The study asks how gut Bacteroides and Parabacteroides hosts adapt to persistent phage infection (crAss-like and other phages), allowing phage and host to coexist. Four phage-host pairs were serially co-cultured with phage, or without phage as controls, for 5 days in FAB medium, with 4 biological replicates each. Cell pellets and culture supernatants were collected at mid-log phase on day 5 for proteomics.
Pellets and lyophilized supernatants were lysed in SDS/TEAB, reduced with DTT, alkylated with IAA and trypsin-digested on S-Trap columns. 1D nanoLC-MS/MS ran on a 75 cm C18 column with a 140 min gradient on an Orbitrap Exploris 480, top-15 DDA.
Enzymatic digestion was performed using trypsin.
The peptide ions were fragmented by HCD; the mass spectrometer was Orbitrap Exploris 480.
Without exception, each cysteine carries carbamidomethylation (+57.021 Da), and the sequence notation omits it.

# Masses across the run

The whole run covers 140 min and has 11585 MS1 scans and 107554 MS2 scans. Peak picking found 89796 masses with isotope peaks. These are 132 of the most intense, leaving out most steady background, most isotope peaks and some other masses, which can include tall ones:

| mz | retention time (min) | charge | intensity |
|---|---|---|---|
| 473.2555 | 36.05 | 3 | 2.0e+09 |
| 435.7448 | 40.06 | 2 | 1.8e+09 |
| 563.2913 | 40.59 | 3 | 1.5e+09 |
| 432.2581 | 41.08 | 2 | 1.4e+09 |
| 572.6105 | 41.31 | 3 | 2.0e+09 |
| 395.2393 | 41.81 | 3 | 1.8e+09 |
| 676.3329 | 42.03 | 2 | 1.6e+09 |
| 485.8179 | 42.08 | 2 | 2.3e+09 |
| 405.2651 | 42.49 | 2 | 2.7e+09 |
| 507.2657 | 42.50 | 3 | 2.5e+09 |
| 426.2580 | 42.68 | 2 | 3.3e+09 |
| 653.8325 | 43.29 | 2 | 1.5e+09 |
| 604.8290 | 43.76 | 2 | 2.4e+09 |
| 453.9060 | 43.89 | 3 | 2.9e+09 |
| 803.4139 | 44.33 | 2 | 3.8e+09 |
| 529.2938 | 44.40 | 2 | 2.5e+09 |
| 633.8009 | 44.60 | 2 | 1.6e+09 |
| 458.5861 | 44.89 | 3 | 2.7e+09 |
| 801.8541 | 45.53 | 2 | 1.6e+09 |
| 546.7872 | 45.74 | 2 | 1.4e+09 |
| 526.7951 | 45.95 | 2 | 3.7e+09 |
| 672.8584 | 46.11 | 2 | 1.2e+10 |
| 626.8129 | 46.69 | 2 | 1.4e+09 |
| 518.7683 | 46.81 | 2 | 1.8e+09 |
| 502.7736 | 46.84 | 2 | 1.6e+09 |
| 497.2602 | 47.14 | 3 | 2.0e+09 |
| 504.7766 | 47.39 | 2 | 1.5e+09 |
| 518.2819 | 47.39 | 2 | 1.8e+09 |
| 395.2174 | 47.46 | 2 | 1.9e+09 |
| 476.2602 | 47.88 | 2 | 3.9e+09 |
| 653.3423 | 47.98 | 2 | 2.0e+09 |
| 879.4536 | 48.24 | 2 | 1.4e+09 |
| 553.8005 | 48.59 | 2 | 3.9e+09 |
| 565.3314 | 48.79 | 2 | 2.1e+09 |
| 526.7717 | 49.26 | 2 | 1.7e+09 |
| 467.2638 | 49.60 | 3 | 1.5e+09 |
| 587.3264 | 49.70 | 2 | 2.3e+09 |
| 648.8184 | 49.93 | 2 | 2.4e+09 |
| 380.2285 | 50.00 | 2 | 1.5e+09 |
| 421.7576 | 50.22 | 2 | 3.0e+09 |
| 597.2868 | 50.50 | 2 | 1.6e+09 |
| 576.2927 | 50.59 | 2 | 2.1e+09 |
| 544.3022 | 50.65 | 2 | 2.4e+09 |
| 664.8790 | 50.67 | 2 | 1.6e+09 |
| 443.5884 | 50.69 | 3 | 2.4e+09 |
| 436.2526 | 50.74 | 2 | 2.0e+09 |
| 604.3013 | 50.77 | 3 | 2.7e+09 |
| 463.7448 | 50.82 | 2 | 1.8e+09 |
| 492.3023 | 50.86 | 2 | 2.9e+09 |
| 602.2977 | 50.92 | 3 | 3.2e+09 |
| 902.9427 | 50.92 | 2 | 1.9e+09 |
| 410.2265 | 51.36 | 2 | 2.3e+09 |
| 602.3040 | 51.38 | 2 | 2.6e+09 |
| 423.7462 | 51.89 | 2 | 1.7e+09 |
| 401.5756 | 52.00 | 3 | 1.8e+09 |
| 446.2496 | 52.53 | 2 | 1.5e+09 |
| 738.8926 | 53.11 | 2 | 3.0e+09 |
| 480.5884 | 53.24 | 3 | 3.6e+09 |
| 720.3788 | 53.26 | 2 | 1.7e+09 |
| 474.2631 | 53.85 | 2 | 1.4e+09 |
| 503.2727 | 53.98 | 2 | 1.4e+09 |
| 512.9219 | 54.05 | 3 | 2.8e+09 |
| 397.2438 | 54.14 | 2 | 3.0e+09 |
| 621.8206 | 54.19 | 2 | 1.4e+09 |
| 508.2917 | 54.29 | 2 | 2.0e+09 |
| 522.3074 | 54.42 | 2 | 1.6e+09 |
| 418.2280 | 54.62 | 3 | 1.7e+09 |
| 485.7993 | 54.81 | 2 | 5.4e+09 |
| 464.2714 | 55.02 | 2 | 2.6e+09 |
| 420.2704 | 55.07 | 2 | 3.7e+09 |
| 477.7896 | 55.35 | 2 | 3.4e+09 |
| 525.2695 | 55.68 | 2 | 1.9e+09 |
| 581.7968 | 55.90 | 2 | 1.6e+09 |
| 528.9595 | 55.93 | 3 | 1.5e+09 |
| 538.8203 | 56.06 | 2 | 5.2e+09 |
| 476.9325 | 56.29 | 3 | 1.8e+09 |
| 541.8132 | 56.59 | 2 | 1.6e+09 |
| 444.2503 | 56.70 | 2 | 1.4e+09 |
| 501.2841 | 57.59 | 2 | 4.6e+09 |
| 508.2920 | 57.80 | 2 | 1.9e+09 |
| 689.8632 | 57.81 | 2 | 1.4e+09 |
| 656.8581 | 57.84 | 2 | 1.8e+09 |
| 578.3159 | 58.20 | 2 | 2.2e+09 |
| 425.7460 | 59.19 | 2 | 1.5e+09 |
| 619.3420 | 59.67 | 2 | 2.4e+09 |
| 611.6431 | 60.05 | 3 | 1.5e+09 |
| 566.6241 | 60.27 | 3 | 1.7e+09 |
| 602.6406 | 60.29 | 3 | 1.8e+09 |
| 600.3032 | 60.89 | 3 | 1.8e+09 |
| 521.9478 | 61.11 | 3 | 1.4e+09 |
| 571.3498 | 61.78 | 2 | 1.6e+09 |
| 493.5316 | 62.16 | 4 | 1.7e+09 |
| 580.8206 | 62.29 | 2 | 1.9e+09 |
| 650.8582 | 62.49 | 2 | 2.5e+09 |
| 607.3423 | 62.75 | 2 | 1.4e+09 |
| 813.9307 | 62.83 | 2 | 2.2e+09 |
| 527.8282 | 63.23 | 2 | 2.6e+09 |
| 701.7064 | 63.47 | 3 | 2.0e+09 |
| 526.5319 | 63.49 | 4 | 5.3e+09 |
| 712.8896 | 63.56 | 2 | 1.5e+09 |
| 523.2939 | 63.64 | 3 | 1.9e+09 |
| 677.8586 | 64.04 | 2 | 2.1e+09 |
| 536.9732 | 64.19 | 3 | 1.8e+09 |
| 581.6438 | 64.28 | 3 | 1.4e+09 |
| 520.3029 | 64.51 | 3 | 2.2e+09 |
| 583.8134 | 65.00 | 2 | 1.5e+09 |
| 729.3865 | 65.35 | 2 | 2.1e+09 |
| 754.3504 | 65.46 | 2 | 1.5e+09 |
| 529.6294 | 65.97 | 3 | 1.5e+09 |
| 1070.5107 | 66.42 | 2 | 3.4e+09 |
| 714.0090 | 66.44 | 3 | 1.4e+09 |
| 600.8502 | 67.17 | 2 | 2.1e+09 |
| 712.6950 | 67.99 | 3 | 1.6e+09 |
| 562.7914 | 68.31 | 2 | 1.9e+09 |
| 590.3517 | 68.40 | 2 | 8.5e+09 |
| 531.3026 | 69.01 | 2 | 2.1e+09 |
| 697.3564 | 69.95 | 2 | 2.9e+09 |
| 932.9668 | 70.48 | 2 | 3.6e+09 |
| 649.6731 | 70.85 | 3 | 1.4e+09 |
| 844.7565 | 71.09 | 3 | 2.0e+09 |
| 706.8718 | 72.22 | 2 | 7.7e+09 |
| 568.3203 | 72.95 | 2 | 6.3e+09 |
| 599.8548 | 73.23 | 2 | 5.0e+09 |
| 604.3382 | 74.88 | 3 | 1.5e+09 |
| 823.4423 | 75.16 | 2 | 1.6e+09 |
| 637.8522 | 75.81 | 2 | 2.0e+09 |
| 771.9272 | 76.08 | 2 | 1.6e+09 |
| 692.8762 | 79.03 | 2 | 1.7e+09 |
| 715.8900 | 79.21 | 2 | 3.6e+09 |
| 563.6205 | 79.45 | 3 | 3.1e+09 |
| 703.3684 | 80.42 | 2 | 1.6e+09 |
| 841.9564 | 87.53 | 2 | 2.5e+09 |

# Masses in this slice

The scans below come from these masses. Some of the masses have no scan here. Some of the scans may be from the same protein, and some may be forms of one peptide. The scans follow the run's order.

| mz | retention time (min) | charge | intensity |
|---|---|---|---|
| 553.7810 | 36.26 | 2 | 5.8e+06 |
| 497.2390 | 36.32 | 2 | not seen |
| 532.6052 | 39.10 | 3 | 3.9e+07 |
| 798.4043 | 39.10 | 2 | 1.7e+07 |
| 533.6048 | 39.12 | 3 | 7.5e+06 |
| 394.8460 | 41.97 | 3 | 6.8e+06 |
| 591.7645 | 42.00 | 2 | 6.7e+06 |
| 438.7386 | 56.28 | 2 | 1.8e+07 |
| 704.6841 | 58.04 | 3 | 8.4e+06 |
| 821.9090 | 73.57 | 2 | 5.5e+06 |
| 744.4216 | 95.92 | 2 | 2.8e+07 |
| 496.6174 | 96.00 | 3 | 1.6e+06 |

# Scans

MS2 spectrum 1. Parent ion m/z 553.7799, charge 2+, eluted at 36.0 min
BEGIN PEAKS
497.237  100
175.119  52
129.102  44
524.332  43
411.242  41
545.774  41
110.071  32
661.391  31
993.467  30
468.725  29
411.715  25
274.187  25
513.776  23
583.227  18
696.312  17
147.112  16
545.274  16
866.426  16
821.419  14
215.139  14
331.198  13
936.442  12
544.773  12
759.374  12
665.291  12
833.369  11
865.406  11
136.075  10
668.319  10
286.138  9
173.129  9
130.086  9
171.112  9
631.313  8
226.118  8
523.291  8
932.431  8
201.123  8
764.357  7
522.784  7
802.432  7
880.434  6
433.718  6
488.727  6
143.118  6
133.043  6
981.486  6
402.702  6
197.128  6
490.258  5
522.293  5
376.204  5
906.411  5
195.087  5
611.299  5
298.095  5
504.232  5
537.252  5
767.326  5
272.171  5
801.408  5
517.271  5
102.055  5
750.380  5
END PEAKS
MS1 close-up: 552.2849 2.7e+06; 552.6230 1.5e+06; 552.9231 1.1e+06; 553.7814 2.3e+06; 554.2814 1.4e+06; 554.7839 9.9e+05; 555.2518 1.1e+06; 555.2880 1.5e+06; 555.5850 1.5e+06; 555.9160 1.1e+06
Matched peaks: immonium H (110.071); immonium C(cam) (133.043); a(2) (143.118); b(2) (171.112); y(1) (175.119); y(2) (274.187); b(3) (286.138); CH internal (298.095); y(5)++ (331.198); y(6)-NH3++ (402.702); y(3) (411.242); y(7)++ (468.725); y(8)-NH3++ (488.727); y(8)++ (497.237); y(4) (524.332); p-H2O++ (544.773); p-H2O++ iso1 (545.274); b(5) (583.227); y(5) (661.391); a(6) (668.319); b(6) (696.312); y(6) (821.419); b(7) (833.369); b(8) (932.431); y(7) (936.442); y(8) (993.467)
Best hit: IGDCHLHVR
Posterior probability: 99%
Source protein: Outer membrane protein assembly factor BamD (bamD, A0A4V1YW02, Bacteroides intestinalis)

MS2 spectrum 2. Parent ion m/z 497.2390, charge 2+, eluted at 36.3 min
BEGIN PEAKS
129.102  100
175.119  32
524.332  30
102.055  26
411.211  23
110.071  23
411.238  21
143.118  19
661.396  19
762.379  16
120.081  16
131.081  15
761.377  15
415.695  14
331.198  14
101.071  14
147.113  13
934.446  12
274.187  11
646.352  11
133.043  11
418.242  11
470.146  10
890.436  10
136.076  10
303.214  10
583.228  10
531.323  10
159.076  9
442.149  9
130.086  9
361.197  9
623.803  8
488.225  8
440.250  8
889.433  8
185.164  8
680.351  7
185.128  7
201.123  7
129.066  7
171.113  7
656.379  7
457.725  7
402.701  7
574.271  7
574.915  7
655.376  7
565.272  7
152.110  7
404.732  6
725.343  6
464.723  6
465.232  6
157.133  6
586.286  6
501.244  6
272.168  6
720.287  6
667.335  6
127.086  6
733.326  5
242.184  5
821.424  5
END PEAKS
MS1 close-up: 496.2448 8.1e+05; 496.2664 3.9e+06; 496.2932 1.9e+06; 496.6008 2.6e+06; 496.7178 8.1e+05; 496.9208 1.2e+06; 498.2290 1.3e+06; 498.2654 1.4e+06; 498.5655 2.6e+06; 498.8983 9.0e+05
Relative to scan 1, the neutral mass is about 113.08 Da lighter. Shared peaks include that scan's y(1), y(2), y(4), y(5), y(5)++ and y(6). Shifted by that mass: that scan's b(5) to 470.146 (b(4) here), b(6) to 583.228 (b(5) here), b(7) to 720.287 (b(6) here).
Matched peaks: immonium H (110.071); immonium C(cam) (133.043); y(1) (175.119); y(2) (274.187); y(5)++ (331.198); y(6)-NH3++ (402.701); y(6)++ (411.211); a(4) (442.149); b(4) (470.146); y(4) (524.332); b(5) (583.228); y(5) (661.396); b(6) (720.287); y(6) (821.424)
Best hit: GDCHLHVR
Posterior probability: 99%
Source protein: Outer membrane protein assembly factor BamD (bamD, A0A4V1YW02, Bacteroides intestinalis)

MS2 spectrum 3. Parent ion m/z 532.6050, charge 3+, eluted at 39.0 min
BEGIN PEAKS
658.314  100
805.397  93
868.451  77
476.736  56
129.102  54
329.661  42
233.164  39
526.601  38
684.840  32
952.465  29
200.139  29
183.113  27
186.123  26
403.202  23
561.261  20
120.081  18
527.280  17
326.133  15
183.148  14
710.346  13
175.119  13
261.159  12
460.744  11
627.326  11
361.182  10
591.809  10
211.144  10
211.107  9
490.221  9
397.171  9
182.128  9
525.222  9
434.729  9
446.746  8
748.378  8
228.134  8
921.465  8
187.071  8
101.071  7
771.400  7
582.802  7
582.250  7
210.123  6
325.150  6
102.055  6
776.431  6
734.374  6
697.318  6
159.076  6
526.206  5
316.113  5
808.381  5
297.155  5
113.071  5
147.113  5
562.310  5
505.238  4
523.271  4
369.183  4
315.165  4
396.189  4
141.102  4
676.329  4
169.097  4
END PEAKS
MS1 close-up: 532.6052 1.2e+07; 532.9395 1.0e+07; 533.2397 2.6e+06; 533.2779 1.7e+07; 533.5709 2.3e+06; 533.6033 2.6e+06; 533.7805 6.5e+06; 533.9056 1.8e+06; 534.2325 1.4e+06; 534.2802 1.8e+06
Matched peaks: a(1) (101.071); immonium E (102.055); PA-CO internal (141.102); DA-CO internal (159.076); PA internal (169.097); y(1) (175.119); PL-CO internal (183.148); GK internal (186.123); DA internal (187.071); a(2) (200.139); b(2)-H2O (210.123); b(2)-NH3 (211.107); PL internal (211.144); b(2) (228.134); a(3) (315.165); DAE internal (316.113); b(3)-H2O (325.150); b(3)-NH3 (326.133); y(6)++ (329.661); y(3) (361.182); b(4)-H2O (396.189); b(4)-NH3 (397.171); y(8)++ (434.729); b(9)-H2O++ (460.744); y(4) (490.221); p-H2O+++ (526.601); y(5) (561.261); b(6)-H2O (582.250); y(11)-H2O++ (582.802); y(11)++ (591.809); y(12)++ (627.326); y(6) (658.314); y(13)-NH3++ (676.329); y(13)++ (684.840); b(7)-H2O (710.346); y(14)++ (734.374); y(7) (771.400); b(8)-NH3 (808.381); y(8) (868.451); b(9)-NH3 (921.465)
Best hit: QVDAEGKPLPAEGER
Posterior probability: 99%
Source protein: Outer membrane protein assembly factor BamD (bamD, A0A4V1YW02, Bacteroides intestinalis)

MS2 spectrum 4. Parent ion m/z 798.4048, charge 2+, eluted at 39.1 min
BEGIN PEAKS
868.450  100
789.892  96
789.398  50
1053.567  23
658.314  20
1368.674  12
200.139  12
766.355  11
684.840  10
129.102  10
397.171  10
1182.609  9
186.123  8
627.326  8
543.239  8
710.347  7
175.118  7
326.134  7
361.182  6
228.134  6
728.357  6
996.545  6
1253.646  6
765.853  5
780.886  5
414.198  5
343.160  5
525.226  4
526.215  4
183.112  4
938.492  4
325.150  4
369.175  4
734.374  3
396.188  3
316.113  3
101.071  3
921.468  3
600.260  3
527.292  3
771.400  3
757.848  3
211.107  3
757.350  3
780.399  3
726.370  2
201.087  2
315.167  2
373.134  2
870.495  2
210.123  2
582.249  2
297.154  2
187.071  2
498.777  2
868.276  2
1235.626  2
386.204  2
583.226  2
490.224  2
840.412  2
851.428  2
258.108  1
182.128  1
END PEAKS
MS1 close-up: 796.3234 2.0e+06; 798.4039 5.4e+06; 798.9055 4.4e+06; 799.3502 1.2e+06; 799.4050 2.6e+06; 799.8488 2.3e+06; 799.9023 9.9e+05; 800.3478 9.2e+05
The same neutral mass as scan 3, in a different charge state and at about the same time. Recurring here: that scan's y(3), y(4), y(6), y(7), y(8), y(12)++, y(13)++ and y(14)++.
Matched peaks: a(1) (101.071); y(1) (175.118); GK internal (186.123); DA internal (187.071); a(2) (200.139); AE internal (201.087); b(2)-H2O (210.123); b(2)-NH3 (211.107); b(2) (228.134); AEG internal (258.108); a(3) (315.167); DAE internal (316.113); b(3)-H2O (325.150); b(3)-NH3 (326.134); b(3) (343.160); y(3) (361.182); DAEG internal (373.134); y(7)++ (386.204); b(4)-H2O (396.188); b(4)-NH3 (397.171); b(4) (414.198); y(4) (490.224); y(9)++ (498.777); b(5)-H2O (525.226); b(5)-NH3 (526.215); y(10)++ (527.292); b(5) (543.239); b(6)-H2O (582.249); b(6) (600.260); y(12)++ (627.326); y(6) (658.314); y(13)++ (684.840); b(7)-H2O (710.347); b(7) (728.357); y(14)++ (734.374); y(7) (771.400); p-H2O++ (789.398); p-NH3++ (789.892); y(8)-NH3 (851.428); y(8) (868.450); b(9)-NH3 (921.468); b(9) (938.492); y(9) (996.545); y(10) (1053.567); y(11) (1182.609); b(12) (1235.626); y(12) (1253.646); y(13) (1368.674)
Best hit: QVDAEGKPLPAEGER
Posterior probability: 99%
Source protein: Outer membrane protein assembly factor BamD (bamD, A0A4V1YW02, Bacteroides intestinalis)

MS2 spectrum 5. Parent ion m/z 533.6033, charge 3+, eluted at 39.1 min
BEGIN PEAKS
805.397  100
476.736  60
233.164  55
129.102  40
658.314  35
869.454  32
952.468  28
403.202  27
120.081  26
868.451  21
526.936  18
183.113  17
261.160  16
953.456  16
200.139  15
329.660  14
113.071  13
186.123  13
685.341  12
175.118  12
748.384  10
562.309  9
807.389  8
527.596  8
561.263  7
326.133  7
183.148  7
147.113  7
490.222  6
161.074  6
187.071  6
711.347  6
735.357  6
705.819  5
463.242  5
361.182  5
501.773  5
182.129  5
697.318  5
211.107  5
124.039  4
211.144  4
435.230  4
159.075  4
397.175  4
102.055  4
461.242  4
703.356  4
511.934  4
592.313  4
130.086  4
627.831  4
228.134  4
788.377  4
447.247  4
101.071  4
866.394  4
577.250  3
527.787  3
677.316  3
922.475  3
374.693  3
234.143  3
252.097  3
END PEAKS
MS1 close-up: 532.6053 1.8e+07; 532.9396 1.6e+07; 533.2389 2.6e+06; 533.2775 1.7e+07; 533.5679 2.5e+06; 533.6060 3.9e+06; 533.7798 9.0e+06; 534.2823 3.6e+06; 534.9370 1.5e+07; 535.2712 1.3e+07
Matched peaks: a(1) (101.071); immonium E (102.055); y(1) (175.118); a(2) (200.139); b(2)-NH3 (211.107); b(2) (228.134); b(3)-NH3 (326.133); y(6)++ (329.660); y(3) (361.182); b(4)-NH3 (397.175); y(4) (490.222); y(5) (561.263); y(6) (658.314); b(14)++ (711.347); y(8) (868.451); y(8) iso1 (869.454)
Best hit: QVDAEGKPLPAEGER picked at isotope +3
Posterior probability: 50%
Next best: Q(deam)VDAEGKPLPAEGER picked at isotope +2 (prob. 35%)
The 1 Da shift has two readings: isotope or deamidation.
Source protein: Outer membrane protein assembly factor BamD (bamD, A0A4V1YW02, Bacteroides intestinalis)

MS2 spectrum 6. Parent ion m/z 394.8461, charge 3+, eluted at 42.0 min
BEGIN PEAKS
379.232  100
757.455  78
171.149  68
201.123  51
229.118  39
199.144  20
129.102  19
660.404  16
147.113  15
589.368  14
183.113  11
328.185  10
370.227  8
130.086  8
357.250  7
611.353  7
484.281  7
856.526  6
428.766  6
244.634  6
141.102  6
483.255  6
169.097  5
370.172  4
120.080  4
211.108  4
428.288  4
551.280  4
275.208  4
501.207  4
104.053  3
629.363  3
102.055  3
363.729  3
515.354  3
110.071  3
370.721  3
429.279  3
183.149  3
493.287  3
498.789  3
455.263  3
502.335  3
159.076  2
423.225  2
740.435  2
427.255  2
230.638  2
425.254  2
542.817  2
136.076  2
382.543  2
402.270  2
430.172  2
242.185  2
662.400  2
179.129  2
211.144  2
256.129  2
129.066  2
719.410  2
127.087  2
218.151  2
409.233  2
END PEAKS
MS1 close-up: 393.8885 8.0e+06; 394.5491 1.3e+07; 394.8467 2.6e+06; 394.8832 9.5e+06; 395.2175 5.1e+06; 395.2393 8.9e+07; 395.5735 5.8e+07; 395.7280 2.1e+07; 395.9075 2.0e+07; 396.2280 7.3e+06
Matched peaks: immonium E (102.055); immonium M (104.053); immonium H (110.071); immonium F (120.080); y(1)-H2O (129.102); y(1)-NH3 (130.086); immonium Y (136.076); y(1) (147.113); y(3) (423.225); b(3) (430.172); b(4) (501.207); y(5) (551.280)
Best hit: YHEAMGAFEK
Posterior probability: 90%
Source protein: Outer membrane protein assembly factor BamD (bamD, A0A4V1YW02, Bacteroides intestinalis)
Apparently also in the isolation window: VVEVPASNLKK, charge 3, m/z 395.24; its peaks: b(2) (199.144); y(2) (275.208); b(3) (328.185); b(4) (427.255); y(4) (502.335); y(5) (589.368); y(6) (660.404); y(7) (757.455); y(8) (856.526)

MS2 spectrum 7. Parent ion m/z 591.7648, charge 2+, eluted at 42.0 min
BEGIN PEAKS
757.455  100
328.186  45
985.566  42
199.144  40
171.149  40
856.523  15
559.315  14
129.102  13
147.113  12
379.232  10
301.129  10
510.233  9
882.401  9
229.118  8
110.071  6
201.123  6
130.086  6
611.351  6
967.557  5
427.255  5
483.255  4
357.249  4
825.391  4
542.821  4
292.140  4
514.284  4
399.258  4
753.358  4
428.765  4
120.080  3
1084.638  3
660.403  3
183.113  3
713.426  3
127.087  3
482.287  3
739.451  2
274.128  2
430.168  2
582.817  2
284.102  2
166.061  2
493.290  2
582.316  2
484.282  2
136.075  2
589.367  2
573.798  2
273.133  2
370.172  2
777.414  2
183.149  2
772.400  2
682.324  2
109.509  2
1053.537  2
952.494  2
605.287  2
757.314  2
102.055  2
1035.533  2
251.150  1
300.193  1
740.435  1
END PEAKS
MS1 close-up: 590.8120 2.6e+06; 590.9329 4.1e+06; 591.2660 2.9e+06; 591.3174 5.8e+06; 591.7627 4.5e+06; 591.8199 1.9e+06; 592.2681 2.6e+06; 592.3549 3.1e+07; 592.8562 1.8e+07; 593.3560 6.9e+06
Matched peaks: immonium E (102.055); immonium H (110.071); immonium F (120.080); y(1)-H2O (129.102); y(1)-NH3 (130.086); immonium Y (136.075); y(1) (147.113); a(2) (273.133); b(2) (301.129); b(3) (430.168); y(9)++ (510.233); y(6) (682.324); y(7) (753.358); y(8) (882.401)
Best hit: YHEAMGAFEK
Posterior probability: 90%
Source protein: Outer membrane protein assembly factor BamD (bamD, A0A4V1YW02, Bacteroides intestinalis)
Apparently also in the isolation window: VVEVPASNLKK, charge 2, m/z 592.36; its peaks: b(2) (199.144); b(3) (328.186); b(4) (427.255); y(5) (589.367); y(6) (660.403); y(7) (757.455); y(8) (856.523); y(9) (985.566); y(10) (1084.638)

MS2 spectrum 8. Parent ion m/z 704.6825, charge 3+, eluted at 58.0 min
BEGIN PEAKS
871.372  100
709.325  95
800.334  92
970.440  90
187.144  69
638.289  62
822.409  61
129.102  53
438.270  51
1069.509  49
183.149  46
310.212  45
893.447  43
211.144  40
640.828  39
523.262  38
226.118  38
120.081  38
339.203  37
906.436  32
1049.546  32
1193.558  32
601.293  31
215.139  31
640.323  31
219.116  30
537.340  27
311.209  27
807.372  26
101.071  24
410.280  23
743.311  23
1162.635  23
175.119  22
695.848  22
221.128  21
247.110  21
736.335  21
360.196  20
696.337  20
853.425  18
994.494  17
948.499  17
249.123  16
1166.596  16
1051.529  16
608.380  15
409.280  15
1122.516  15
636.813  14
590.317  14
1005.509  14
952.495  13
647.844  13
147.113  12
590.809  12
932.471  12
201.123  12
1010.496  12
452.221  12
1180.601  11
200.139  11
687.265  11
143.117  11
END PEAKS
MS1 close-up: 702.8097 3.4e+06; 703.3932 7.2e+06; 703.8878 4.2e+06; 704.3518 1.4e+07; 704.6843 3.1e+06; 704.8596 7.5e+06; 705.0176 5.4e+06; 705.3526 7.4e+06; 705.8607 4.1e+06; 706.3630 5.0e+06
Matched peaks: immonium Q (101.071); immonium F (120.081); y(1) (175.119); a(2) (221.128); b(2) (249.123); y(3) (452.221); y(4) (523.262); b(5)-H2O (601.293); b(12)-H2O++ (636.813); y(5) (638.289); y(6) (709.325); y(7) (822.409); y(8) (893.447); y(17)++ (932.471); y(9) (994.494)
Best hit: FTQLEKGENATALADAYNR
Posterior probability: 99%
Source protein: Outer membrane protein assembly factor BamD (bamD, A0A4V1YW02, Bacteroides intestinalis)
Apparently also in the isolation window: GAPIVVAGGYGM(ox)GSR, charge 2, m/z 704.35; its peaks: b(3) (226.118); b(4) (339.203); b(5) (438.270); b(6) (537.340); b(7) (608.380); y(7) (743.311); y(8) (800.334); y(9) (871.372); y(10) (970.440); y(11) (1069.509)

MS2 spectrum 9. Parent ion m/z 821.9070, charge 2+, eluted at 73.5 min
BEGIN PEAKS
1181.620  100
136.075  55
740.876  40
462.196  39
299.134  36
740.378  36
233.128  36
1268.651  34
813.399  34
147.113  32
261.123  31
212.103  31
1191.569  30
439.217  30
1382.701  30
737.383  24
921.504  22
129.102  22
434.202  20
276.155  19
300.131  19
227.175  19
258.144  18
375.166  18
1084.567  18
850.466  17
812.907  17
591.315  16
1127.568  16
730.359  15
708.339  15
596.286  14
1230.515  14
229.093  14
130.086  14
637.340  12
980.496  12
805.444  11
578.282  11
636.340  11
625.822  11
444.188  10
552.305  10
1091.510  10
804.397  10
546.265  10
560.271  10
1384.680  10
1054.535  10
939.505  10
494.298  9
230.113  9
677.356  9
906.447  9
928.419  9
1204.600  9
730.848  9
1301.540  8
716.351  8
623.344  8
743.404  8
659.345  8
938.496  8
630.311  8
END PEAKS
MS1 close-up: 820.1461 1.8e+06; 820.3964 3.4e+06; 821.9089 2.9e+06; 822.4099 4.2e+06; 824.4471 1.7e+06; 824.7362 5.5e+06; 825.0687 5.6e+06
Matched peaks: y(1)-H2O (129.102); y(1)-NH3 (130.086); immonium Y (136.075); y(1) (147.113); PN internal (212.103); a(2) (233.128); y(2)-H2O (258.144); b(2) (261.123); y(2) (276.155); PNS internal (299.134); b(3) (375.166); a(4) (434.202); y(3) (439.217); b(4)-H2O (444.188); b(4) (462.196); y(4) (552.305); y(10)++ (591.315); y(5) (623.344); y(11)-H2O++ (625.822); y(6) (737.383); y(13)++ (740.378); y(13)++ iso1 (740.876); p-H2O++ (812.907); p-NH3++ (813.399); y(7) (850.466); y(8) (921.504); y(9) (1084.567); b(10) (1091.510); y(10) (1181.620); b(11) (1204.600); y(11) (1268.651); y(12) (1382.701)
Best hit: YPNSPYAINALYEK
Posterior probability: 99%
Source protein: Outer membrane protein assembly factor BamD (bamD, A0A4V1YW02, Bacteroides intestinalis)

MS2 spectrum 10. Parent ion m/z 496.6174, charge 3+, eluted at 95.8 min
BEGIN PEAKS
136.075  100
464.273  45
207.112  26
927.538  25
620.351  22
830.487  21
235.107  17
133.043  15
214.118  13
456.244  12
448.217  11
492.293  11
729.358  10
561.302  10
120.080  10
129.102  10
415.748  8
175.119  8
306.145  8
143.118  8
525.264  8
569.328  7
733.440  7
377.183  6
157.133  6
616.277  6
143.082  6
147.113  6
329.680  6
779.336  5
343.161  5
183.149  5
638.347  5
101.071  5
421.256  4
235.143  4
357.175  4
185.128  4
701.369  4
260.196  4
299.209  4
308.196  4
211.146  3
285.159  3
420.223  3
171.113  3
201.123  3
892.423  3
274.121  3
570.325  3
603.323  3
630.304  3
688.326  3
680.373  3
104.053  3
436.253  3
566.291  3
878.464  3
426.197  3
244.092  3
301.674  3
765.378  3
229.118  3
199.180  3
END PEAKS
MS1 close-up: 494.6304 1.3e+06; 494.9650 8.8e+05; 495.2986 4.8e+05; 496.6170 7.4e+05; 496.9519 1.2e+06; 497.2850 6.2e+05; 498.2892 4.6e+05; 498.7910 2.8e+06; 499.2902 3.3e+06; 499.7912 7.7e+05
Matched peaks: immonium Q (101.071); immonium F (120.080); immonium Y (136.075); AA internal (143.082); AI-CO internal (157.133); y(1) (175.119); IP-CO internal (183.149); AI internal (185.128); a(2) (207.112); IP internal (211.146); AAA internal (214.118); b(2) (235.107); b(3) (306.145); IPP internal (308.196); b(4) (377.183); y(7)++ (415.748); a(5) (420.223); y(3) (421.256); PPLQ internal (436.253); b(5) (448.217); y(8)++ (464.273); y(4) (492.293); b(6) (561.302); y(5)-NH3 (603.323); y(5) (620.351); y(6) (733.440); y(7) (830.487); y(8) (927.538)
Best hit: AYAAAIPPLQAFVR
Posterior probability: 99%
Source protein: Outer membrane protein assembly factor BamD (bamD, A0A4V1YW02, Bacteroides intestinalis)

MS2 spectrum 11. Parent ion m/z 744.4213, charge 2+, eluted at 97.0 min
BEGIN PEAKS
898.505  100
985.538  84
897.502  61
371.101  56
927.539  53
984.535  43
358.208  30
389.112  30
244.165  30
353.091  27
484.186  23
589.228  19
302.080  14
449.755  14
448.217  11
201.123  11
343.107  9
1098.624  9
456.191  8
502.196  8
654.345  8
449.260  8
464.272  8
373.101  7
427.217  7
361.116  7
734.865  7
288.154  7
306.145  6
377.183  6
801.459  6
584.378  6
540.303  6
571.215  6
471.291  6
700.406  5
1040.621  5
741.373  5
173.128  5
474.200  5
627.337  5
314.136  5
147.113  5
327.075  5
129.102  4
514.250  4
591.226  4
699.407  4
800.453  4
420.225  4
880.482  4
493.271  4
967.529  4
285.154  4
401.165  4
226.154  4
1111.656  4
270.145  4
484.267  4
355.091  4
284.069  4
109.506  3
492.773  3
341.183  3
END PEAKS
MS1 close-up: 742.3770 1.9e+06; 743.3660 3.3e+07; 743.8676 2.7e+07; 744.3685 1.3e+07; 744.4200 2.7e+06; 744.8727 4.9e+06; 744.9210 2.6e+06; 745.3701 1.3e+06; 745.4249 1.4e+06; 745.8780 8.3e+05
The same neutral mass as scan 10, at another charge. The peaks in common include that scan's b(3), b(4), b(5), y(8) and y(8)++.
Matched peaks: b(3) (306.145); b(4) (377.183); a(5) (420.225); b(5) (448.217); y(8)++ (464.272); y(8) (927.539); y(9) (1040.621); y(10) (1111.656)
Best hit: AYAAAIPPLQAFVR
Posterior probability: 90%
Source protein: Outer membrane protein assembly factor BamD (bamD, A0A4V1YW02, Bacteroides intestinalis)

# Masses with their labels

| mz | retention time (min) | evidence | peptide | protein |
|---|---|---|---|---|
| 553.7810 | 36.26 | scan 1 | IGDCHLHVR | bamD |
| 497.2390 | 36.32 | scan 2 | GDCHLHVR | bamD |
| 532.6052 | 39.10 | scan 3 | QVDAEGKPLPAEGER | bamD |
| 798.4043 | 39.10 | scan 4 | QVDAEGKPLPAEGER | bamD |
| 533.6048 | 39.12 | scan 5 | QVDAEGKPLPAEGER picked at isotope +3 (uncertain) | bamD |
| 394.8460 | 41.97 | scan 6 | YHEAMGAFEK | bamD |
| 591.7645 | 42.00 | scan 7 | YHEAMGAFEK | bamD |
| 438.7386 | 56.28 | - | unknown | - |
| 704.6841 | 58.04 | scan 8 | FTQLEKGENATALADAYNR | bamD |
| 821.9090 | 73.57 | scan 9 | YPNSPYAINALYEK | bamD |
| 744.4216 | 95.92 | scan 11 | AYAAAIPPLQAFVR | bamD |
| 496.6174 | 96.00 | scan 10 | AYAAAIPPLQAFVR | bamD |

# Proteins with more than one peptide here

- Scans 1, 2, 3, 4, 5, 6, 7, 8, 9, 10 and 11: 7 peptides of Outer membrane protein assembly factor BamD (bamD, A0A4V1YW02, Bacteroides intestinalis). These scans cover residues 46-74, 270-279, 543-570 and 621-634 of its 1010 residues.